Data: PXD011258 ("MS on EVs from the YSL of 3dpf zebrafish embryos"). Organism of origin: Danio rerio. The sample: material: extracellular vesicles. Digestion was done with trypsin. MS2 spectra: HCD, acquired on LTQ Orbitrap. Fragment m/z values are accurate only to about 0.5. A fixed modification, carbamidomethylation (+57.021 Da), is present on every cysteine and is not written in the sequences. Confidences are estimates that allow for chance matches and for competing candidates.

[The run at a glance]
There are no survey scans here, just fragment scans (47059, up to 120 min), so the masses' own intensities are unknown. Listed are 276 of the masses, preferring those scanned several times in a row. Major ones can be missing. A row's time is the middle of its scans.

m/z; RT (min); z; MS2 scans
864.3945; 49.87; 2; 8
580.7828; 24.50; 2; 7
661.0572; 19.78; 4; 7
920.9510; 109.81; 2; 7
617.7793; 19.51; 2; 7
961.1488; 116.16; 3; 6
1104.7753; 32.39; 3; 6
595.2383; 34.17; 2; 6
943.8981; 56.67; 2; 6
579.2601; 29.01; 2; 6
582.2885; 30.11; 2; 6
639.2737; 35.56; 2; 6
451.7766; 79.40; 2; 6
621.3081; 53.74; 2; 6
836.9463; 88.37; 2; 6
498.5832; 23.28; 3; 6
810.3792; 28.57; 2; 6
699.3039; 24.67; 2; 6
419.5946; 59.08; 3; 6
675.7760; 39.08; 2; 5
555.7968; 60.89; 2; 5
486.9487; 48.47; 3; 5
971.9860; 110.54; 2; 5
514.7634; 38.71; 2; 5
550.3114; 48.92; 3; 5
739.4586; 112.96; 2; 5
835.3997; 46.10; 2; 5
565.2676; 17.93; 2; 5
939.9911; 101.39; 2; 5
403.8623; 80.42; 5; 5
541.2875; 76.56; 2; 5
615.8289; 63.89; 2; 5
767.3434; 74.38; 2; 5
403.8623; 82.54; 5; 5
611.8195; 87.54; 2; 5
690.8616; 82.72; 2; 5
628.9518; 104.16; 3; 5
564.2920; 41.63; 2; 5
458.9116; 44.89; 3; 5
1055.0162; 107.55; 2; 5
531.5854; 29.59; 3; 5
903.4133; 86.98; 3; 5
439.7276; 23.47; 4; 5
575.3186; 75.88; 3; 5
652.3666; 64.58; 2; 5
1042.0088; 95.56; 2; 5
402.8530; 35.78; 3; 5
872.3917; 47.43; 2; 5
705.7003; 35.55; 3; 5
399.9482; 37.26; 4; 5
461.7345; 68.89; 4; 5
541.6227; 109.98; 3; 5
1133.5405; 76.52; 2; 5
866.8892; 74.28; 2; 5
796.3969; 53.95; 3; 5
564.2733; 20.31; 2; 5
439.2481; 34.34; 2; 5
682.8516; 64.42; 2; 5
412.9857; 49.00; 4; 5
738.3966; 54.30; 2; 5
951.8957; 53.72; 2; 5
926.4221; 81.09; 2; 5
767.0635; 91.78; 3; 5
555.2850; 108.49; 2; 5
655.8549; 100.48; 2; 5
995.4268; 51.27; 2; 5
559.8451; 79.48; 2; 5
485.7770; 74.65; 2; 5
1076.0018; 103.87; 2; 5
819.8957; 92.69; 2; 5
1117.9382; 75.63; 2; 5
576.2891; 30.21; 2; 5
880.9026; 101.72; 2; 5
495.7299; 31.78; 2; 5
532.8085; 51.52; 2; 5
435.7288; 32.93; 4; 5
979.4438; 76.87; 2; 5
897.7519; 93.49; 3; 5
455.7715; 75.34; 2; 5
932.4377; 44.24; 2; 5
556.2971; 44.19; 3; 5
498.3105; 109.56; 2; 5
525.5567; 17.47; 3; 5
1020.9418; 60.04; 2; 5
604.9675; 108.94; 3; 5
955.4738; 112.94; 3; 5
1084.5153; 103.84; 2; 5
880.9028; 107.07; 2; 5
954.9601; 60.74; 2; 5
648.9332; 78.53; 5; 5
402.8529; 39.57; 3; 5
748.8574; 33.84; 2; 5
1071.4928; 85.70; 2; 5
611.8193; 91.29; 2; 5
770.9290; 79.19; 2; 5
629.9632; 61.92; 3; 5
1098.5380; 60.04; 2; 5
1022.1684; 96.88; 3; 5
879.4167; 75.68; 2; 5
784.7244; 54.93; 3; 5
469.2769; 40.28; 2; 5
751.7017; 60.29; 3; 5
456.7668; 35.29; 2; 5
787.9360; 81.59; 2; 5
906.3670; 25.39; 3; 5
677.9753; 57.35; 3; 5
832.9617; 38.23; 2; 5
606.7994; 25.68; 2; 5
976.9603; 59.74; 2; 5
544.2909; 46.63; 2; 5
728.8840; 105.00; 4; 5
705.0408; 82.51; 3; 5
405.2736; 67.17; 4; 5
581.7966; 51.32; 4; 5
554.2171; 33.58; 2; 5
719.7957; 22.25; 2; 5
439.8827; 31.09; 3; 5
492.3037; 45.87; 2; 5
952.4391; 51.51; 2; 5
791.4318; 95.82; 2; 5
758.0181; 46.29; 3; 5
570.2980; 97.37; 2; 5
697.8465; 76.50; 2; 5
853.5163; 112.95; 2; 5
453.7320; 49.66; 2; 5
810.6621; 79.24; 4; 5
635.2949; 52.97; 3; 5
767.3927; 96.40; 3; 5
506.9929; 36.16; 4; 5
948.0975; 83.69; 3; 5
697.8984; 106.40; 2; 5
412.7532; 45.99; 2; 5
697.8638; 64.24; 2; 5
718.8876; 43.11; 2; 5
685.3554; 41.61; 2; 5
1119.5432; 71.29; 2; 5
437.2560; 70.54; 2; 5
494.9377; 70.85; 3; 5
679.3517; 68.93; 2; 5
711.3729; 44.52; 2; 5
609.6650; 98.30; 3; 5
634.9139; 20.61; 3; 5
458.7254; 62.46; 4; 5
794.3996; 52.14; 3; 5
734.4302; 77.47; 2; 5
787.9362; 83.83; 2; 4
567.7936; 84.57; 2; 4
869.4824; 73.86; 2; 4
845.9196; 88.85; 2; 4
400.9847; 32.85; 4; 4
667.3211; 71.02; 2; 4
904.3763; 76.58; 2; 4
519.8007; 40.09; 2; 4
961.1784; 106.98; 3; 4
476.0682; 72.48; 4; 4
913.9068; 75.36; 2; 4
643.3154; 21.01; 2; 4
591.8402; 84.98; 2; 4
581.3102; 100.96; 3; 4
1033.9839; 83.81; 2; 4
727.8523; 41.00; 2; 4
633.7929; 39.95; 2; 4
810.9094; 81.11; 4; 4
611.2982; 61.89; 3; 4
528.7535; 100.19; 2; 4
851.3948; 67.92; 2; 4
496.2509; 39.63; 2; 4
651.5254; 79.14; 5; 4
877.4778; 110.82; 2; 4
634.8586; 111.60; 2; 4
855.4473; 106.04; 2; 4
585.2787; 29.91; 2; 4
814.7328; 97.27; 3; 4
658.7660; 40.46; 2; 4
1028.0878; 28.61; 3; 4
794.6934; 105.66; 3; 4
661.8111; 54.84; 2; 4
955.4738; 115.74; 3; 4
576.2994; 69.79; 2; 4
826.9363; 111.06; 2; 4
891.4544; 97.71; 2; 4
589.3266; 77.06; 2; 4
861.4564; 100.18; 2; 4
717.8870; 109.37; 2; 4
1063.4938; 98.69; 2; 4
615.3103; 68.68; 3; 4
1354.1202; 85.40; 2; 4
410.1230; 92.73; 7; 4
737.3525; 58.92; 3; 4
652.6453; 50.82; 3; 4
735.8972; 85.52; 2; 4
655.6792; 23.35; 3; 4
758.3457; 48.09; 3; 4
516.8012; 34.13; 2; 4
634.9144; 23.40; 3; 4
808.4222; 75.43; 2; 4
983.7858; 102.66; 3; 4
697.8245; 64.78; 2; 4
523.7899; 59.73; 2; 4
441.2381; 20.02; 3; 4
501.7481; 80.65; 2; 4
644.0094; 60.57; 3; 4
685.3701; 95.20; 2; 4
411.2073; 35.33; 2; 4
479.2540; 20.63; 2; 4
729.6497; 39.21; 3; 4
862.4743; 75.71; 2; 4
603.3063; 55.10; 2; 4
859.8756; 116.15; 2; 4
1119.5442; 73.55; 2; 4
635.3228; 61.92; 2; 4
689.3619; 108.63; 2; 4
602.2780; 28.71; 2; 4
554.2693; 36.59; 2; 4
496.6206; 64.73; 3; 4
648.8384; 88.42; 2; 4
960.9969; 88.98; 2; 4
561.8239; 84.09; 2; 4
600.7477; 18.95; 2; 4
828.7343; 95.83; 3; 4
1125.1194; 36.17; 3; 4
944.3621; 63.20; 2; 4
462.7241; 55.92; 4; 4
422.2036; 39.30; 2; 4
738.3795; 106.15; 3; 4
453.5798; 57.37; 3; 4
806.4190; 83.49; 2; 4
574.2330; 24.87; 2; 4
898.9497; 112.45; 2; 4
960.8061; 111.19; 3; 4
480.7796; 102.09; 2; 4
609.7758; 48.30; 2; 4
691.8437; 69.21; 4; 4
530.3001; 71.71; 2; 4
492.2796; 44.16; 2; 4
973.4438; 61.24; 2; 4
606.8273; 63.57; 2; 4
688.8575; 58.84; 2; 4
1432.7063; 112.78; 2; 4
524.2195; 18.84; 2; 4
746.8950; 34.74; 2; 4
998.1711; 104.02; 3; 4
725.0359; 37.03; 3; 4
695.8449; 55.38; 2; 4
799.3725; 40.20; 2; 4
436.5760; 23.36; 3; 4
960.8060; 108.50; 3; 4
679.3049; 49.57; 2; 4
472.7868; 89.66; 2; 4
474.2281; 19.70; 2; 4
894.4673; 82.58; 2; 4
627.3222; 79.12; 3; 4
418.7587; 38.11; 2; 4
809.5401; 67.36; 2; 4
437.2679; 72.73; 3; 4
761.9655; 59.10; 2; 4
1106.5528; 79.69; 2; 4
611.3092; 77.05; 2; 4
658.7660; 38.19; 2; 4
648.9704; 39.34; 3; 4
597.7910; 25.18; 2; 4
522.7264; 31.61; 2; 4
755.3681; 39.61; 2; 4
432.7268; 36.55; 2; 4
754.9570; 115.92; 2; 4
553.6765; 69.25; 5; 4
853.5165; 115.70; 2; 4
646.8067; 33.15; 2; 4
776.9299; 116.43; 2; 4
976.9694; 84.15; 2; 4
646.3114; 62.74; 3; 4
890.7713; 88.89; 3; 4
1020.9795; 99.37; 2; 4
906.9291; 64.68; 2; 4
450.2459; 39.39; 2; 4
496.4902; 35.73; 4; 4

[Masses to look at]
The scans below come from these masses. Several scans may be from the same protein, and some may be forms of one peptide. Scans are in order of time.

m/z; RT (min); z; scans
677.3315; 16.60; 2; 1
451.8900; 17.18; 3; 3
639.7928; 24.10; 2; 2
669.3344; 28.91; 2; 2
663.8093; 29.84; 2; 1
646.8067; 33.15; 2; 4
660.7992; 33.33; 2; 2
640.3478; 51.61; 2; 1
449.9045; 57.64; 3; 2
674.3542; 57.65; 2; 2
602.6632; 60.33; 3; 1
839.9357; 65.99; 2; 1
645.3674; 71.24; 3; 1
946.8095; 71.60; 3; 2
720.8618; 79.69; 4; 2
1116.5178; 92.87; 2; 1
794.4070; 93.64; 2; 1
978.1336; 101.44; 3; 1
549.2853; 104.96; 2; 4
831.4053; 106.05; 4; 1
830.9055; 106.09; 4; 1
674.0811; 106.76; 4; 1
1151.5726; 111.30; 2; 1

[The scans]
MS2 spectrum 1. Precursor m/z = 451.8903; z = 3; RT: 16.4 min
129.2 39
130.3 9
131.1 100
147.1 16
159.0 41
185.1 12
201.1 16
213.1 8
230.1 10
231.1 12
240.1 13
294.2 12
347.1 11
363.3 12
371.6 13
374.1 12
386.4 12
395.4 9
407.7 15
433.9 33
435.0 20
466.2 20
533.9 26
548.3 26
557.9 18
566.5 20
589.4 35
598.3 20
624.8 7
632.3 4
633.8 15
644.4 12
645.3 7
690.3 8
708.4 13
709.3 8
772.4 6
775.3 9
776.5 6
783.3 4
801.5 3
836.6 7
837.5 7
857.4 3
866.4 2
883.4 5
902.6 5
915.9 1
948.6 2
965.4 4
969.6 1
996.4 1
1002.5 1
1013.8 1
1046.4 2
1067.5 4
Candidate: SAETEKELATM[+15.9949]K
Estimated confidence: 99%
Not ruled out: none close
Fragment assignments: y(1) 147.1, y(2) 294.2, y(3) 395.4, y(4) 466.2, y(6) 708.4, y(7) 836.6, y(8) 965.4, y(9)++ 533.9, y(10)++ 598.3, y(11)++ 633.8, b(2) 159.0, b(7) 775.3, y(1)-H2O 129.2, y(6)-H2O 690.3, y(10)-H2O++ 589.4, y(11)-H2O++ 624.8, a(2) 131.1

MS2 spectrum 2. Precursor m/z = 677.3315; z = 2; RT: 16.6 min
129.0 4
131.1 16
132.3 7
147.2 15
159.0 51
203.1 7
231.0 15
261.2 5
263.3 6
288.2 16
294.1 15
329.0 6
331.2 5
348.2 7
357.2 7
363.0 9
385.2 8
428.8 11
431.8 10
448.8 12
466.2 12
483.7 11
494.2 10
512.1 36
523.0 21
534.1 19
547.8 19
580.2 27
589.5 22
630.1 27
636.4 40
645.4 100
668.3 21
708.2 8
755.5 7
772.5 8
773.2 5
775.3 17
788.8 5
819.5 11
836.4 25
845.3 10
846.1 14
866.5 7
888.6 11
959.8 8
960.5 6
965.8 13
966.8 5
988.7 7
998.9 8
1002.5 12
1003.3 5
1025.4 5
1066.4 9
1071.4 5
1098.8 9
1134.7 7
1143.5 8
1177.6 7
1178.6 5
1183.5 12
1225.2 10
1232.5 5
Same neutral mass as scan 1, at another charge and at about the same time. Shared peaks include scan 1's b(2), b(7), y(1), y(2), y(4), y(7) and y(9)++.
Candidate: SAETEKELATM[+15.9949]K
Estimated confidence: 99%
Not ruled out: none close
Fragment assignments: y(1) 147.2, y(2) 294.1, y(4) 466.2, y(7) 836.4, y(9) 1066.4, y(9)++ 534.1, b(2) 159.0, b(3) 288.2, b(7) 775.3, y(1)-H2O 129.0, y(10)-H2O 1177.6, y(10)-H2O++ 589.5, a(2) 131.1, precursor-H2O++ 668.3

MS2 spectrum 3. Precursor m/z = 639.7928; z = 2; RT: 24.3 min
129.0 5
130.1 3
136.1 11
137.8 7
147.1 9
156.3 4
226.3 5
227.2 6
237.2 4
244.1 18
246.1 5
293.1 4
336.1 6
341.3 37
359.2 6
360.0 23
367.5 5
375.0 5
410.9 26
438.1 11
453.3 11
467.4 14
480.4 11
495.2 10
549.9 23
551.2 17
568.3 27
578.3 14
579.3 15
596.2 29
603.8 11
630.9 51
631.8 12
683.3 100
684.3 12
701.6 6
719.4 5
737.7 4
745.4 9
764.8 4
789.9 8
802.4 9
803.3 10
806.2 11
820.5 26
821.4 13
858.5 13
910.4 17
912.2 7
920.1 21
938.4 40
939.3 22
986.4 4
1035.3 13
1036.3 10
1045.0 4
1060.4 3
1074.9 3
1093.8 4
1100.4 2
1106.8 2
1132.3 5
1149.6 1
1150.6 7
Candidate: EDDVHPMNPPK
Estimated confidence: 99%
Not ruled out: none close
Fragment assignments: y(1) 147.1, y(2) 244.1, y(3) 341.3, y(6) 683.3, y(7) 820.5, y(7)++ 410.9, y(10) 1149.6, b(3) 360.0, b(5) 596.2, b(8) 938.4, b(9) 1035.3, b(10) 1132.3, y(1)-H2O 129.0, y(4)-NH3 438.1, y(7)-NH3 803.3, b(5)-H2O 578.3, b(7)-H2O 806.2, y(5)-H2O or a(5) 568.3, precursor-H2O++ 630.9, y(6) iso1 684.3, y(7) iso1 821.4, b(8) iso1 939.3, b(9) iso1 1036.3

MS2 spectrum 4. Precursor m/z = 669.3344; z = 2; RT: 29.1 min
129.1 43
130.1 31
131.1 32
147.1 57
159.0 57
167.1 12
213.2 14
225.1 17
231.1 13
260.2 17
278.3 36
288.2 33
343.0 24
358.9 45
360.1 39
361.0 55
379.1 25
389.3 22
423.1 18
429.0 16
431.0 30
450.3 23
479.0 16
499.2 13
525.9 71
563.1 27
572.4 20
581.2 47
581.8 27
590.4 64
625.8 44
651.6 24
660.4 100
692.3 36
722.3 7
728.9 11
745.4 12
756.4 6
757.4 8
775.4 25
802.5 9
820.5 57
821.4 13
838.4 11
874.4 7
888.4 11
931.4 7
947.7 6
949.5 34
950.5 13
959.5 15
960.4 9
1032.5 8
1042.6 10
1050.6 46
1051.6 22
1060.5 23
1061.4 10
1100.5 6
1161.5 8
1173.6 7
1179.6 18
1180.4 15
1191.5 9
Compared with scan 2, this peptide measures about 15.99 Da lighter. Recurring here: scan 2's b(2), b(3), b(7) and y(1). Moved by the same mass, divided by the ion's charge: that scan's y(2) to 278.3, y(4) to 450.3, y(7) to 820.5, y(9) to 1050.6, y(9)++ to 525.9.
Candidate: SAETEKELATMK
Estimated confidence: 99%
Not ruled out: none close
Fragment assignments: y(1) 147.1, y(2) 278.3, y(3) 379.1, y(4) 450.3, y(5) 563.1, y(6) 692.3, y(7) 820.5, y(8) 949.5, y(9) 1050.6, y(9)++ 525.9, y(10) 1179.6, y(10)++ 590.4, y(11)++ 625.8, b(2) 159.0, b(3) 288.2, b(4) 389.3, b(7) 775.4, b(8) 888.4, b(9) 959.5, b(10) 1060.5, b(11) 1191.5, y(1)-H2O 129.1, y(7)-H2O 802.5, y(10)-H2O 1161.5, b(7)-H2O 757.4, b(10)-H2O 1042.6, b(11)-H2O 1173.6, a(2) 131.1, a(3) or y(2)-H2O 260.2, precursor-H2O++ 660.4, y(7) iso1 821.4, y(8) iso1 950.5, b(9) iso1 960.4, y(9) iso1 1051.6, b(10) iso1 1061.4

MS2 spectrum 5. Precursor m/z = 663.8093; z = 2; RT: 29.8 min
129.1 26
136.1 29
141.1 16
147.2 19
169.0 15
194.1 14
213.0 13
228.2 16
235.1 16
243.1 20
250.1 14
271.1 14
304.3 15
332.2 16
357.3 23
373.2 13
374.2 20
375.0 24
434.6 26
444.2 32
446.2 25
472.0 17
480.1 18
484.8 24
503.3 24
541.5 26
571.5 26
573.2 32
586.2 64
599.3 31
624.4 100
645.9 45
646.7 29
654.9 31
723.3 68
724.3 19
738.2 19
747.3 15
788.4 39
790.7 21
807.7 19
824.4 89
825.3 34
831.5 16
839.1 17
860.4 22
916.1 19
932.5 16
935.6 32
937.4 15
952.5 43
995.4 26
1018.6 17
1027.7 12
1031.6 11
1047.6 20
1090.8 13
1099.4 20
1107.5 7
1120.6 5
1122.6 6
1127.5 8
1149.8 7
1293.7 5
Candidate: [+26.0157]-GGSM[+15.9949]QTVSSQFR
Estimated confidence: 85%
Not ruled out: other (15%)
Fragment assignments: y(5) 624.4, y(6) 723.3, y(7) 824.4, y(8) 952.5, y(9) 1099.4, b(2) 141.1, b(3) 228.2, b(4) 375.0, b(5) 503.3, b(4)-H2O 357.3, b(6)-H2O 586.2, b(9)-NH3 860.4, precursor-H2O++ 654.9, y(6) iso1 724.3, y(7) iso1 825.3

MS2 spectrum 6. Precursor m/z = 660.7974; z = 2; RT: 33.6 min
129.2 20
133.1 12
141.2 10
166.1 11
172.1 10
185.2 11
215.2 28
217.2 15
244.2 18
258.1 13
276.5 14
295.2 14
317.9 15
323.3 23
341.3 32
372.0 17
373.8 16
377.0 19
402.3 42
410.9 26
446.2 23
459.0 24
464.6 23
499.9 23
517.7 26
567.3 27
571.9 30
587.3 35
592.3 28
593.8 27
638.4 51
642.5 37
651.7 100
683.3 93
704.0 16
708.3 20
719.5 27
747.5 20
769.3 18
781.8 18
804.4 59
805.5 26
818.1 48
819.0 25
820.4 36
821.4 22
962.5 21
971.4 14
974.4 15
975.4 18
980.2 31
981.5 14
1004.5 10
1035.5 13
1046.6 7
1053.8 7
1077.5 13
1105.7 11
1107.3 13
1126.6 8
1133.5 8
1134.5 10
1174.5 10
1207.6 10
Compared with scan 3, this peptide measures about 42.01 Da heavier. The peaks in common include that scan's y(2), y(3), y(6), y(7) and y(7)++. Moved by the same mass: that scan's b(3) to 402.3, b(5) to 638.4, b(8) to 980.2, b(9) to 1077.5, b(10) to 1174.5.
Candidate: [+42.0106]-EDDVHPMNPPK
Estimated confidence: 85%
Not ruled out: other (15%)
Fragment assignments: y(2) 244.2, y(3) 341.3, y(6) 683.3, y(7) 820.4, y(7)++ 410.9, b(1) 172.1, b(3) 402.3, b(5) 638.4, b(8) 980.2, b(9) 1077.5, b(10) 1174.5, y(1)-H2O 129.2, y(3)-H2O 323.3, b(8)-H2O 962.5, precursor-H2O++ 651.7, y(7) iso1 821.4

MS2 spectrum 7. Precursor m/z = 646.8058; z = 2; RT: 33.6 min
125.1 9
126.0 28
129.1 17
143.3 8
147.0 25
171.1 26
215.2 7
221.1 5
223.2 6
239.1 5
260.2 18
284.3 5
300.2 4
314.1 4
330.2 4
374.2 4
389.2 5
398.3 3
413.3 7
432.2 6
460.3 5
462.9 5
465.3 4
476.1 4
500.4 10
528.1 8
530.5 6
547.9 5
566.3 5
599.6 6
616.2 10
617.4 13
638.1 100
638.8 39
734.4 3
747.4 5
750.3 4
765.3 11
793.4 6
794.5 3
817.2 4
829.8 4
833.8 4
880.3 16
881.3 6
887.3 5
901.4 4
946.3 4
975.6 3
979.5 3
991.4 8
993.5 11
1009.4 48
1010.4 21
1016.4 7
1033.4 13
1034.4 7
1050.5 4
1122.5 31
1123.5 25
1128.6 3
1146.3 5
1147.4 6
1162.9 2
Candidate: [+42.0106]-KLEDECSELK
Estimated confidence: 85%
Not ruled out: other (15%)
Fragment assignments: y(1) 147.0, y(2) 260.2, y(3) 389.2, y(4) 476.1, y(6) 765.3, y(7) 880.3, y(8) 1009.4, y(9) 1122.5, b(1) 171.1, b(2) 284.3, b(3) 413.3, b(6) 817.2, b(8) 1033.4, b(9) 1146.3, y(1)-H2O 129.1, y(6)-H2O 747.4, y(8)-H2O 991.4, b(7)-NH3 887.3, b(8)-NH3 1016.4, precursor-H2O++ 638.1, precursor-NH3++ 638.8, y(7) iso1 881.3, y(8) iso1 1010.4, b(8) iso1 1034.4, y(9) iso1 1123.5

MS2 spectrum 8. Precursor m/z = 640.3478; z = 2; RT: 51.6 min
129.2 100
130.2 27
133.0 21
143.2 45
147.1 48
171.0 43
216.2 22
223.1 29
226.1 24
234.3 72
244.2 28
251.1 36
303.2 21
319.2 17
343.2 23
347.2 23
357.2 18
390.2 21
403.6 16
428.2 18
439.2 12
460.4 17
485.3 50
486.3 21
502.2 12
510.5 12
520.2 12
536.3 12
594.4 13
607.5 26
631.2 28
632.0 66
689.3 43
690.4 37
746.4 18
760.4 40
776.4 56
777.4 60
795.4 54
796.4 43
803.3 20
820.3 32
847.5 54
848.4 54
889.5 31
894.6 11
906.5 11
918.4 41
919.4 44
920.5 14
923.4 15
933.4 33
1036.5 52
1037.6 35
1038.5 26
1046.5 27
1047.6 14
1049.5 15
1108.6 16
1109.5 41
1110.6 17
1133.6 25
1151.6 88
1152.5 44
Candidate: KDFETAQLLSK
Estimated confidence: 99%
Not ruled out: none close
Fragment assignments: y(1) 147.1, y(2) 234.3, y(3) 347.2, y(4) 460.4, y(7) 760.4, y(8) 889.5, y(9) 1036.5, y(10) 1151.6, b(2) 244.2, b(4) 520.2, b(7) 820.3, b(8) 933.4, b(9) 1046.5, b(10) 1133.6, y(1)-H2O 129.2, b(2)-H2O 226.1, b(4)-H2O 502.2, b(7)-NH3 803.3, a(2) or y(2)-H2O 216.2, precursor-H2O++ 631.2, y(9) iso1 1037.6, b(9) iso1 1047.6, y(10) iso1 1152.5

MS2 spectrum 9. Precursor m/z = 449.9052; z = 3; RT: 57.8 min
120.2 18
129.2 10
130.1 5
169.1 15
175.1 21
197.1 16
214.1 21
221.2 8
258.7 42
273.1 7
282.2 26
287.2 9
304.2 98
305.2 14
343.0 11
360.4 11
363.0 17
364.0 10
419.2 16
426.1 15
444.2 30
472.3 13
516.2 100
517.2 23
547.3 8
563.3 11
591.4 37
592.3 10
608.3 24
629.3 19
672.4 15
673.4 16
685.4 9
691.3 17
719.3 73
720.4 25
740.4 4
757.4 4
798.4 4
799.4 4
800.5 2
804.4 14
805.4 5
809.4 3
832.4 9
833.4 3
Candidate: SRVTFQLPDER
Estimated confidence: 99%
Not ruled out: none close
Fragment assignments: y(1) 175.1, y(2) 304.2, y(3) 419.2, y(4) 516.2, y(4)++ 258.7, y(5) 629.3, y(6) 757.4, b(4) 444.2, b(5) 591.4, b(6) 719.3, b(6)++ 360.4, b(7) 832.4, y(6)-NH3 740.4, b(5)-H2O++ or y(2)-NH3 287.2, imm(F) 120.2, y(4) iso1 517.2, b(5) iso1 592.3, b(6) iso1 720.4, b(7) iso1 833.4

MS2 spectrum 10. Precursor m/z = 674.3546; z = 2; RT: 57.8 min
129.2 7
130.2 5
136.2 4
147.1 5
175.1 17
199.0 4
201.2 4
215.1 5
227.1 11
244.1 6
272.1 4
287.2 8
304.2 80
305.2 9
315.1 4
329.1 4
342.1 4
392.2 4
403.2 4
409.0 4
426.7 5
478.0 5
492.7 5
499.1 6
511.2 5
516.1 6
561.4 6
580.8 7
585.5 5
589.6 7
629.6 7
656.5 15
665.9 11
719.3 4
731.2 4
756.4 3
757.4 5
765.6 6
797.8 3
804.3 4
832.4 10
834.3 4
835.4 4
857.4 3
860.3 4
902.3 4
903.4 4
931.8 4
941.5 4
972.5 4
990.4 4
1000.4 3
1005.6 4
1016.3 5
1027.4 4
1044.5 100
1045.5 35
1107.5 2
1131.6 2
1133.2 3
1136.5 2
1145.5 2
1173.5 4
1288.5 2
Same neutral mass as scan 9, in a different charge state and at about the same time. Shared peaks include that scan's b(6), b(7), y(1), y(2), y(4) and y(6).
Candidate: SRVTFQLPDER
Estimated confidence: 99%
Not ruled out: none close
Fragment assignments: y(1) 175.1, y(2) 304.2, y(4) 516.1, y(6) 757.4, y(8) 1005.6, b(2) 244.1, b(6) 719.3, b(7) 832.4, b(9) 1044.5, b(10) 1173.5, b(2)-NH3 227.1, b(9)-NH3 1027.4, y(2)-NH3 or b(5)-H2O++ 287.2, b(9) iso1 1045.5

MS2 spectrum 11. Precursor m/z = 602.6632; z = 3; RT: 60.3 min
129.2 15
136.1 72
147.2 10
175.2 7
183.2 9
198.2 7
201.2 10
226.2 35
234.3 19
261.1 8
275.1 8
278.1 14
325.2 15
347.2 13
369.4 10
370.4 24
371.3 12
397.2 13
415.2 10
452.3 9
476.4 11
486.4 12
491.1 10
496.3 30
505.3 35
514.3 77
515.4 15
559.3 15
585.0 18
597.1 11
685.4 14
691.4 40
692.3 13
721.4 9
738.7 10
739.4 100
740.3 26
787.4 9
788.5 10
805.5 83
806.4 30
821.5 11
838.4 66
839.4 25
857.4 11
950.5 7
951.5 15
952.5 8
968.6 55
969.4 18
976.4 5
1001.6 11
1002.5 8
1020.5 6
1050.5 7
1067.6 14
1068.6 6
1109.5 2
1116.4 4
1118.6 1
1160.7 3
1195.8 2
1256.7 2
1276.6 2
Candidate: KGQTVPQVYNSVSALSK
Estimated confidence: 99%
Not ruled out: none close
Fragment assignments: y(1) 147.2, y(2) 234.3, y(3) 347.2, y(5) 505.3, y(7) 691.4, y(8) 805.5, y(9) 968.6, y(10) 1067.6, y(11) 1195.8, b(4) 415.2, b(5) 514.3, b(7) 739.4, b(7)++ 370.4, b(8) 838.4, b(9) 1001.6, y(1)-H2O 129.2, y(9)-H2O 950.5, y(9)-NH3 951.5, y(10)-NH3 1050.5, b(4)-H2O 397.2, b(5)-H2O 496.3, b(14)-H2O++ or b(7)-H2O 721.4, b(16)-H2O++ or b(8)-NH3 821.5, imm(Y) 136.1, b(5) iso1 515.4, y(7) iso1 692.3, b(7) iso1 740.3, y(8) iso1 806.4, y(9)-NH3 iso1 952.5, y(9) iso1 969.4, b(9) iso1 1002.5, y(10) iso1 1068.6

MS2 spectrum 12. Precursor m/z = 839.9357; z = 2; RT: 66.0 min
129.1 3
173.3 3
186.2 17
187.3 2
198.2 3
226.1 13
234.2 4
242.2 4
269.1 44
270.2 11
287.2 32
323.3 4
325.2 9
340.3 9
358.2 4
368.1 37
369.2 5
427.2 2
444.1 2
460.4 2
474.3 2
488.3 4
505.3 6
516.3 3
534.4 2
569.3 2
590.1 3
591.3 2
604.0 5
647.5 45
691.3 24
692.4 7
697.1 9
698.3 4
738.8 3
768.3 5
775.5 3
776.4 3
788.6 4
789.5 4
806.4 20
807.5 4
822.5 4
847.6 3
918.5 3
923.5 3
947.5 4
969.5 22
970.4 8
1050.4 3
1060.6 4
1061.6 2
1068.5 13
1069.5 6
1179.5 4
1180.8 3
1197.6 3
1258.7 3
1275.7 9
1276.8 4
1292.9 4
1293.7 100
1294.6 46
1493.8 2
Compared with scan 11, this peptide measures about 127.11 Da lighter. Shared peaks include scan 11's y(2), y(5) and y(7). Shifted by that mass: that scan's y(11) to 1068.5 (y(10) here).
Candidate: GQTVPQVYN[+0.9840]SVSALSK
Estimated confidence: 99%
Not ruled out: none close
Fragment assignments: y(2) 234.2, y(5) 505.3, y(7) 691.3, y(8) 806.4, y(9) 969.5, y(10) 1068.5, y(12) 1293.7, y(12)++ 647.5, y(13)++ 697.1, y(14) 1493.8, b(2) 186.2, b(3) 287.2, y(1)-H2O 129.1, y(5)-NH3 488.3, y(10)-H2O 1050.4, y(11)-NH3 1179.5, y(12)-H2O 1275.7, b(3)-H2O 269.1, b(4)-H2O 368.1, a(4) 358.2, y(8) iso1 807.5, y(10) iso1 1069.5, y(12)-H2O iso1 1276.8, y(12) iso1 1294.6

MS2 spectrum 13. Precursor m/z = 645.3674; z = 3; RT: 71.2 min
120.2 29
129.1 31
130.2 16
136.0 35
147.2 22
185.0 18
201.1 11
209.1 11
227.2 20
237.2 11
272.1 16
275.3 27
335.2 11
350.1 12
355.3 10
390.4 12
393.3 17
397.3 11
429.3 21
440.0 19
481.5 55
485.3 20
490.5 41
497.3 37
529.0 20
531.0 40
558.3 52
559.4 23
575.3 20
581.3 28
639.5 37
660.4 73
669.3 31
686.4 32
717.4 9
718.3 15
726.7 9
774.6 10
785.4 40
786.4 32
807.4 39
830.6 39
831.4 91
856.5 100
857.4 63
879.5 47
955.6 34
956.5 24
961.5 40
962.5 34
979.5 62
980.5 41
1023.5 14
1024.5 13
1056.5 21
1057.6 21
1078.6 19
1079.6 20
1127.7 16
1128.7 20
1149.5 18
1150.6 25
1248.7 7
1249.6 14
Candidate: RVIQYFATVAVQGPEKK
Estimated confidence: 99%
Not ruled out: none close
Fragment assignments: y(1) 147.2, y(2) 275.3, y(5) 558.3, y(6) 686.4, y(7) 785.4, y(7)++ 393.3, y(8) 856.5, y(9) 955.6, y(10) 1056.5, y(10)++ 529.0, y(11) 1127.7, b(3)++ 185.0, b(4) 497.3, b(5) 660.4, b(6) 807.4, b(7)++ 440.0, b(8) 979.5, b(8)++ 490.5, b(9) 1078.6, b(10) 1149.5, b(10)++ 575.3, b(11) 1248.7, b(13)++ 717.4, b(15)++ 830.6, y(6)-NH3 669.3, y(14)-H2O++ 774.6, b(8)-H2O 961.5, b(9)-H2O++ 531.0, a(1) or y(1)-H2O 129.1, precursor-H2O+++ 639.5, imm(F) 120.2, imm(Y) 136.0, y(5) iso1 559.4, y(8) iso1 857.4, y(9) iso1 956.5, b(8) iso1 980.5

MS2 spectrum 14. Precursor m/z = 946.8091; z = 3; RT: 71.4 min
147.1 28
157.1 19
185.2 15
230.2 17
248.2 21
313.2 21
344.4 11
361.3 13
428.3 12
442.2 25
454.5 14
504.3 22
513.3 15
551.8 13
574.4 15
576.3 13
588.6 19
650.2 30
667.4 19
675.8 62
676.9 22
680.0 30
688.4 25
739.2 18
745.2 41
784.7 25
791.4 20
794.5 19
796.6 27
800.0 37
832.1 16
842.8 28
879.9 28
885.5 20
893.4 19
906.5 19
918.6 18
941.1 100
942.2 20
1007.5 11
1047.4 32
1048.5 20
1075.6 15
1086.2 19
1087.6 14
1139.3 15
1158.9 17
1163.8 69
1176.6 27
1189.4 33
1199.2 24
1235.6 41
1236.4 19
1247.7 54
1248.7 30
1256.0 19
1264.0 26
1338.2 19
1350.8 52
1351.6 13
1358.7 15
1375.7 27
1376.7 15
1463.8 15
Candidate: ALQEAHQQTLDDLQAEEDKVNTLTK
Estimated confidence: 99%
Not ruled out: none close
Fragment assignments: y(1) 147.1, y(2) 248.2, y(3) 361.3, y(5) 576.3, y(8) 918.6, y(9) 1047.4, y(10) 1176.6, y(11) 1247.7, y(12) 1375.7, y(12)++ 688.4, y(13)++ 745.2, y(20)++ 1163.8, y(21)++ 1199.2, y(21)+++ 800.0, y(22)++ 1264.0, y(22)+++ 842.8, y(23)+++ 885.5, b(2) 185.2, b(3) 313.2, b(4) 442.2, b(5) 513.3, b(6) 650.2, b(8) 906.5, b(9) 1007.5, b(9)++ 504.3, b(11) 1235.6, b(12) 1350.8, b(12)++ 675.8, b(13) 1463.8, b(14)++ 796.6, b(15)++ 832.1, b(21)++ 1189.4, y(2)-H2O 230.2, y(12)-NH3 1358.7, y(19)-H2O++ 1086.2, a(2) or b(3)++ 157.1, precursor-H2O+++ 941.1, y(9) iso1 1048.5, b(11) iso1 1236.4, y(11) iso1 1248.7, b(12) iso1 1351.6, y(12) iso1 1376.7

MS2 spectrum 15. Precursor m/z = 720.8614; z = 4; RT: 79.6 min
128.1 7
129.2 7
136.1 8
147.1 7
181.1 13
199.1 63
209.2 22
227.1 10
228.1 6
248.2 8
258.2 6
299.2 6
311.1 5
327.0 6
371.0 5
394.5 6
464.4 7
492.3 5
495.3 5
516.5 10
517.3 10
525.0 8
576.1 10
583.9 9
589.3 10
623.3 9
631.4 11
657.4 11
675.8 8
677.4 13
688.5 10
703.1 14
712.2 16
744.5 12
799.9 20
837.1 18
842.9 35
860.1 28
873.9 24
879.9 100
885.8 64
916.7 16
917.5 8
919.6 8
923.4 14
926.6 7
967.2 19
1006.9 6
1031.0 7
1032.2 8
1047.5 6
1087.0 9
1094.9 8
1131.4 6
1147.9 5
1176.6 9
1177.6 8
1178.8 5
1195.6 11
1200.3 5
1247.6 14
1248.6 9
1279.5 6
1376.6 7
Compared with scan 14, this peptide measures about 42.01 Da heavier. Recurring here: that scan's y(5), y(9), y(10), y(11), y(12)++, y(21)+++, y(22)+++ and y(23)+++. Moved by the same mass: scan 14's b(2) to 227.1.
Candidate: [+42.0106]-ALQEAHQQTLDDLQAEEDKVNTLTK
Estimated confidence: 70%
Not ruled out: other (30%)
Fragment assignments: y(1) 147.1, y(2) 248.2, y(3)++ 181.1, y(5) 576.1, y(9) 1047.5, y(10) 1176.6, y(11) 1247.6, y(12)++ 688.5, y(15)++ 860.1, y(16)++ 916.7, y(17)++ 967.2, y(21)+++ 799.9, y(22)+++ 842.9, y(23)+++ 885.8, y(24)+++ 923.4, b(2) 227.1, y(6)-H2O 657.4, b(2)-H2O 209.2, b(13)-H2O++ 744.5, a(2) 199.1, y(10) iso1 1177.6, y(11) iso1 1248.6

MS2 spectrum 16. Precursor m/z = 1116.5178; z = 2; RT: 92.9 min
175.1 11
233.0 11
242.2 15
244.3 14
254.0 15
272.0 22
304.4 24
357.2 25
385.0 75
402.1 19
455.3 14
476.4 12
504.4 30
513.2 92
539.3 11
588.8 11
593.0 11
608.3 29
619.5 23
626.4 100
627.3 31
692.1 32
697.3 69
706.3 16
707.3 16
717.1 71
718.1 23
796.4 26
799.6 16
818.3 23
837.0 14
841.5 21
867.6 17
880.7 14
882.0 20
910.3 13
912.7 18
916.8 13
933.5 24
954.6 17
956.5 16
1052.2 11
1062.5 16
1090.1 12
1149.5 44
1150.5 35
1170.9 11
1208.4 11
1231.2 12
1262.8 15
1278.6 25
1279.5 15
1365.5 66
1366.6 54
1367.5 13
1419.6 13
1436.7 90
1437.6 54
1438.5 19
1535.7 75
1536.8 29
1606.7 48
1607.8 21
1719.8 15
Candidate: [+42.0106]-NDLQLAVASESENLSDAEER
Estimated confidence: 85%
Not ruled out: other (15%)
Fragment assignments: y(1) 175.1, y(4) 504.4, y(5) 619.5, y(6) 706.3, y(8) 933.5, y(9) 1062.5, y(10) 1149.5, y(11) 1278.6, y(12) 1365.5, y(13) 1436.7, y(14) 1535.7, y(15) 1606.7, y(16) 1719.8, b(2) 272.0, b(4) 513.2, b(5) 626.4, b(6) 697.3, b(7) 796.4, b(8) 867.6, b(9) 954.6, y(13)-NH3 1419.6, b(2)-H2O 254.0, b(5)-H2O 608.3, a(3) 357.2, b(5) iso1 627.3, y(10) iso1 1150.5, y(11) iso1 1279.5, y(12) iso1 1366.6, y(13) iso1 1437.6, y(14) iso1 1536.8, y(15) iso1 1607.8

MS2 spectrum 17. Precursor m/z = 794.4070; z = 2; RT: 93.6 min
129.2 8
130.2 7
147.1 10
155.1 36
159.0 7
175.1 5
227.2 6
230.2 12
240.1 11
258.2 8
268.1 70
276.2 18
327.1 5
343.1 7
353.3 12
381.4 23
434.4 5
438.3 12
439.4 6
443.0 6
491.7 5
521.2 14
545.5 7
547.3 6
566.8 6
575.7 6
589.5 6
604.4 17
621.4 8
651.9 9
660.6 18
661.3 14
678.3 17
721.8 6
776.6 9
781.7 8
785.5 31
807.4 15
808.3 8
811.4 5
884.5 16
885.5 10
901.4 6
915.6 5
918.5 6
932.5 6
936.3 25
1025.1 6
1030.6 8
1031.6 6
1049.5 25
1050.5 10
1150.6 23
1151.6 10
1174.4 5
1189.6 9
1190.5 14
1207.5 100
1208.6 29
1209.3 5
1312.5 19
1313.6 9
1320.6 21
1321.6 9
Candidate: [+26.0157]-AGLLGTLEEMRDEK
Estimated confidence: 90%
Not ruled out: none close
Fragment assignments: y(1) 147.1, y(2) 276.2, y(4) 547.3, y(5) 678.3, y(6) 807.4, y(7) 936.3, y(8) 1049.5, y(9) 1150.6, y(9)++ 575.7, y(10) 1207.5, y(10)++ 604.4, y(11) 1320.6, b(2) 155.1, b(3) 268.1, b(4) 381.4, b(5) 438.3, b(12) 1312.5, y(1)-H2O 129.2, y(2)-H2O 258.2, y(7)-H2O 918.5, y(9)-H2O++ 566.8, y(10)-H2O 1189.6, y(10)-NH3 1190.5, y(11)-H2O++ 651.9, b(6)-H2O 521.2, a(3) 240.1, a(4) 353.3, y(5)-NH3 or y(11)++ 661.3, precursor-H2O++ 785.5, y(6) iso1 808.3, y(8) iso1 1050.5, y(9) iso1 1151.6, y(10) iso1 1208.6, b(12) iso1 1313.6, y(11) iso1 1321.6

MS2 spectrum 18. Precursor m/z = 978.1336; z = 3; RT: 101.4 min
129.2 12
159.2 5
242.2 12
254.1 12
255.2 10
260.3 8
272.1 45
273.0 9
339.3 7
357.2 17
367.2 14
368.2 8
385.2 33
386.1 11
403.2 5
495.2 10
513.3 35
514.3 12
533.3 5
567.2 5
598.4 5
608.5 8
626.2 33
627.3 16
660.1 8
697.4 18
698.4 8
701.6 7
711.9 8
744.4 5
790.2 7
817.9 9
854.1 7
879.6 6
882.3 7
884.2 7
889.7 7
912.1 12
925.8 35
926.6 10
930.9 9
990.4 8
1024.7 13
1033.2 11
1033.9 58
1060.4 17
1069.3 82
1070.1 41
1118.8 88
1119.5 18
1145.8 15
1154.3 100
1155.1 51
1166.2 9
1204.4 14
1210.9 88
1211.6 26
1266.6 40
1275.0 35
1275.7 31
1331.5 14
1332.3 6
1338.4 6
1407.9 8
Relative to scan 16, the neutral mass is about 700.36 Da heavier. Recurring here: scan 16's b(2), b(4), b(5) and b(6). Moved by the same mass: that scan's y(4) to 1204.4 (y(10) here).
Candidate: [+42.0106]-NDLQLAVASESENLSDAEERCEGLIK
Estimated confidence: 60%
Not ruled out: other (40%)
Fragment assignments: y(2) 260.3, y(9)++ 567.2, y(10) 1204.4, y(14)++ 817.9, y(16)++ 925.8, y(17)++ 990.4, y(18)++ 1033.9, y(19)++ 1069.3, y(20)++ 1118.8, y(21)++ 1154.3, y(22)++ 1210.9, y(23)++ 1275.0, y(24)++ 1331.5, b(2) 272.1, b(3) 385.2, b(4) 513.3, b(5) 626.2, b(6) 697.4, y(2)-H2O 242.2, y(18)-H2O++ 1024.7, b(2)-H2O 254.1, b(3)-H2O 367.2, b(4)-H2O 495.2, b(5)-H2O 608.5, a(3) 357.2, a(5) 598.4, y(1)-H2O or a(1) 129.2, b(3) iso1 386.1, b(4) iso1 514.3, b(5) iso1 627.3

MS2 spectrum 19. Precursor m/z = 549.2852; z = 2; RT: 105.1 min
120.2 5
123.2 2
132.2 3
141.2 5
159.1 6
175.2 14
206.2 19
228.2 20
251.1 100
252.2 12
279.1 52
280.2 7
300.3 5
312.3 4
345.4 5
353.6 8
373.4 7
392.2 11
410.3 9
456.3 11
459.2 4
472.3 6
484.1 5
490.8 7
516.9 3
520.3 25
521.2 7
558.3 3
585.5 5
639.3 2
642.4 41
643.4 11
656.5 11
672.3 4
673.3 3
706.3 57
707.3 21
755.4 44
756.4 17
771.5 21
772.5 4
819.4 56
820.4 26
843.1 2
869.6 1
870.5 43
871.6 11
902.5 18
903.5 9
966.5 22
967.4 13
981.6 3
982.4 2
Candidate: MFLWM[+15.9949]VVR
Estimated confidence: 99%
Not ruled out: none close
Fragment assignments: y(1) 175.2, y(3) 373.4, y(4) 520.3, y(5) 706.3, y(5)++ 353.6, y(6) 819.4, y(6)++ 410.3, y(7) 966.5, b(2) 279.1, b(3) 392.2, a(2) 251.1, imm(W) 159.1, y(4) iso1 521.2, y(6) iso1 820.4, y(7) iso1 967.4

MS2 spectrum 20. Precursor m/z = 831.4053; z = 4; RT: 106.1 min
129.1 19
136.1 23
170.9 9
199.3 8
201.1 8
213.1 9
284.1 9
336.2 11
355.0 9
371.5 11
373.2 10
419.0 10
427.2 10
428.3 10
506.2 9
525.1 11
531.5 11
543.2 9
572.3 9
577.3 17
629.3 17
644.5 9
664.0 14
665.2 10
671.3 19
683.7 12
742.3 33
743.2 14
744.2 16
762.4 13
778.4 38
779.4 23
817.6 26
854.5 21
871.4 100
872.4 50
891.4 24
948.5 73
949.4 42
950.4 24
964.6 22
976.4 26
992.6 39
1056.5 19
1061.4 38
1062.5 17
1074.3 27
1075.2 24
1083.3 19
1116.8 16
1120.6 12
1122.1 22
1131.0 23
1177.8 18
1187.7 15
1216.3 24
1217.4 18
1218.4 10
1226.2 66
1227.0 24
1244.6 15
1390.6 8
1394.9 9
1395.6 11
Candidate: QREEQAEPDGTEVADKIAYLMGLNSADMLK
Estimated confidence: 90%
Not ruled out: none close
Fragment assignments: y(4) 506.2, y(5) 577.3, y(7) 778.4, y(8) 891.4, y(9) 948.5, y(21)++ 1120.6, y(26)++ 1390.6, b(4) 543.2, b(5) 671.3, b(5)++ 336.2, b(6) 742.3, b(7) 871.4, y(1)-H2O 129.1, y(3)-H2O 373.2, imm(Y) 136.1, b(6) iso1 743.2, y(7) iso1 779.4, b(7) iso1 872.4, y(9) iso1 949.4

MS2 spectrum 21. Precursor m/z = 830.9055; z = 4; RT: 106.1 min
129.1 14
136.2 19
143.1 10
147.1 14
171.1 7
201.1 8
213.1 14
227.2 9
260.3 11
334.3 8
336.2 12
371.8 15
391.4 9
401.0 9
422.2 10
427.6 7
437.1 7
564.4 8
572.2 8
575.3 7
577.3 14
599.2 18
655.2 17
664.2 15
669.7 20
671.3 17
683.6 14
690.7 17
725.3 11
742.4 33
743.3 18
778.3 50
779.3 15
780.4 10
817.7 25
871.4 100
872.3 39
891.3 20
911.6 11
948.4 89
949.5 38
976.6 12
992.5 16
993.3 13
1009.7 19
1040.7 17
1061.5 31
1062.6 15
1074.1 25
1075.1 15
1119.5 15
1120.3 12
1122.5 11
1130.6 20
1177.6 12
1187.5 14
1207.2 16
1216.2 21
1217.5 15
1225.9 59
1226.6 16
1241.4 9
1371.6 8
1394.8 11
Candidate: QREEQAEPDGTEEADKIGYLLGLNSADMLK
Estimated confidence: 98%
Not ruled out: none close
Fragment assignments: y(1) 147.1, y(2) 260.3, y(5) 577.3, y(6) 664.2, y(7) 778.3, y(8) 891.3, y(9) 948.4, y(10) 1061.5, y(13) 1394.8, y(17)++ 911.6, y(19)++ 1040.7, y(21)++ 1119.5, y(22)++ 1177.6, y(23)++ 1225.9, b(2)++ 143.1, b(5) 671.3, b(5)++ 336.2, b(6) 742.4, b(6)++ 371.8, b(7) 871.4, b(11) 1241.4, b(18)++ 992.5, b(19)++ 1074.1, b(20)++ 1130.6, b(21)++ 1187.5, y(1)-H2O 129.1, y(8)-H2O++ 437.1, b(6)-NH3 725.3, b(10)-H2O 1122.5, b(6) iso1 743.3, y(7) iso1 779.3, b(7) iso1 872.3, y(9) iso1 949.5, y(10) iso1 1062.6

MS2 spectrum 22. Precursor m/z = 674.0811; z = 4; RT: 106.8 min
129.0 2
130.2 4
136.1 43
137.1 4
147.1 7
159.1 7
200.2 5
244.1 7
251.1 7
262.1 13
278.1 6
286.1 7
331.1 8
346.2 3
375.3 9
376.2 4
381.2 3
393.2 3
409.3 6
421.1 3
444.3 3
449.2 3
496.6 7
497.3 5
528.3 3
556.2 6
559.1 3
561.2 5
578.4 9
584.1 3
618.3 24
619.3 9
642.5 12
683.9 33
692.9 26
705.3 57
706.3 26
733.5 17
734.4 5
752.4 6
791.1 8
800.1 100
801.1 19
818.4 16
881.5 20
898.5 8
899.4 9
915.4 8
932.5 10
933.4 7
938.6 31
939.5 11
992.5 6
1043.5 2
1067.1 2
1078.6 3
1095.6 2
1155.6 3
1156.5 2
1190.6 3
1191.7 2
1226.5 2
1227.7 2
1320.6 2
Candidate: AEAHFSLVHYAGTVDYNISGWLDK
Estimated confidence: 99%
Not ruled out: none close
Fragment assignments: y(1) 147.1, y(2) 262.1, y(3) 375.3, y(4) 561.2, y(5) 618.3, y(6) 705.3, y(7) 818.4, y(8) 932.5, y(9) 1095.6, b(4) 409.3, b(5) 556.2, b(9) 992.5, b(10) 1155.6, b(10)++ 578.4, b(11) 1226.5, b(12)++ 642.5, b(15)++ 800.1, b(16)++ 881.5, b(17)++ 938.6, y(1)-H2O 129.0, y(1)-NH3 130.2, y(8)-NH3 915.4, y(9)-NH3 1078.6, b(13)-H2O++ 683.9, b(14)-H2O++ 733.5, a(4) 381.2, b(13)++ or b(19)+++ 692.9, imm(Y) 136.1, imm(W) 159.1, y(5) iso1 619.3, y(6) iso1 706.3, y(8) iso1 933.4, b(10) iso1 1156.5

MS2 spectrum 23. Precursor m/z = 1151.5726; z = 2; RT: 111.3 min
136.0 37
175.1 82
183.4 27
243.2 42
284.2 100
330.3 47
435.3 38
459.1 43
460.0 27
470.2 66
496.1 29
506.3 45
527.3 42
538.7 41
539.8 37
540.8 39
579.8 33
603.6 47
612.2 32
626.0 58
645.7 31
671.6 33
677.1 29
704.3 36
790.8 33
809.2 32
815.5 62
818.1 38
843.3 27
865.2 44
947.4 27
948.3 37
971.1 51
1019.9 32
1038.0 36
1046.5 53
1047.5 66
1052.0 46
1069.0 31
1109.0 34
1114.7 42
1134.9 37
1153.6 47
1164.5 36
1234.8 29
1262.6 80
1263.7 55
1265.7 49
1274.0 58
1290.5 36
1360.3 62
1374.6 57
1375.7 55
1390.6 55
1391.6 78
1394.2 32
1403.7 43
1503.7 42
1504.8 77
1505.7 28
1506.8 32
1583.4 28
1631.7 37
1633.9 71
Candidate: LETDLVQIQSEVEDTVQEAR
Estimated confidence: 99%
Not ruled out: none close
Fragment assignments: y(1) 175.1, y(8) 947.4, y(9) 1046.5, y(11) 1262.6, y(12) 1390.6, y(13) 1503.7, y(14) 1631.7, b(2) 243.2, b(4) 459.1, b(6) 671.6, y(11) iso1 1263.7

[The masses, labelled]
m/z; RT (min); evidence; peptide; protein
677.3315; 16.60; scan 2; SAETEKELATM[+15.9949]K; myhz1.1
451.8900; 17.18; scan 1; SAETEKELATM[+15.9949]K; myhz1.1
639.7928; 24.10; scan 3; EDDVHPMNPPK; myhz1.1
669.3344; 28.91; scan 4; SAETEKELATMK; myhz1.1
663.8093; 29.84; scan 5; [+26.0157]-GGSM[+15.9949]QTVSSQFR; myhz1.1
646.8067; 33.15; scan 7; [+42.0106]-KLEDECSELK; myhz1.1
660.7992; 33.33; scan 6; [+42.0106]-EDDVHPMNPPK; myhz1.1
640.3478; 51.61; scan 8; KDFETAQLLSK; a variant or close relative of myhz1.1
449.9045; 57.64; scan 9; SRVTFQLPDER; myhz1.1
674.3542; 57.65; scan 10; SRVTFQLPDER; myhz1.1
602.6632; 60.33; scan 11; KGQTVPQVYNSVSALSK; myhz1.1
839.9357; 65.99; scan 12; GQTVPQVYN[+0.9840]SVSALSK; myhz1.1
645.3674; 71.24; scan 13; RVIQYFATVAVQGPEKK; myhz1.1
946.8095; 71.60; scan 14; ALQEAHQQTLDDLQAEEDKVNTLTK; myhz1.1
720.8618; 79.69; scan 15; [+42.0106]-ALQEAHQQTLDDLQAEEDKVNTLTK (uncertain); myhz1.1, if the peptide is right
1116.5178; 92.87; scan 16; [+42.0106]-NDLQLAVASESENLSDAEER; myhz1.1
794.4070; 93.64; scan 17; [+26.0157]-AGLLGTLEEMRDEK; myhz1.1
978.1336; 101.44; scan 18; [+42.0106]-NDLQLAVASESENLSDAEERCEGLIK (uncertain); myhz1.1, if the peptide is right
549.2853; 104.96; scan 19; MFLWM[+15.9949]VVR; myhz1.1
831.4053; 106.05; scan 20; QREEQAEPDGTEVADKIAYLMGLNSADMLK; a variant or close relative of myhz1.1
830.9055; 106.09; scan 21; QREEQAEPDGTEEADKIGYLLGLNSADMLK; myhz1.1
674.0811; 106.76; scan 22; AEAHFSLVHYAGTVDYNISGWLDK; myhz1.1
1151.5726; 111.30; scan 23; LETDLVQIQSEVEDTVQEAR; a variant or close relative of myhz1.1

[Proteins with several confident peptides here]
- Scans 1, 2, 3, 4, 5, 6, 7, 8, 9, 10, 11, 12, 13, 14, 16, 17, 19, 20, 21, 22 and 23: 17 peptides of Myosin, heavy polypeptide 1.1, skeletal muscle (myhz1.1, B8A568) or of its close relatives. Scans 15 and 18 may belong here too.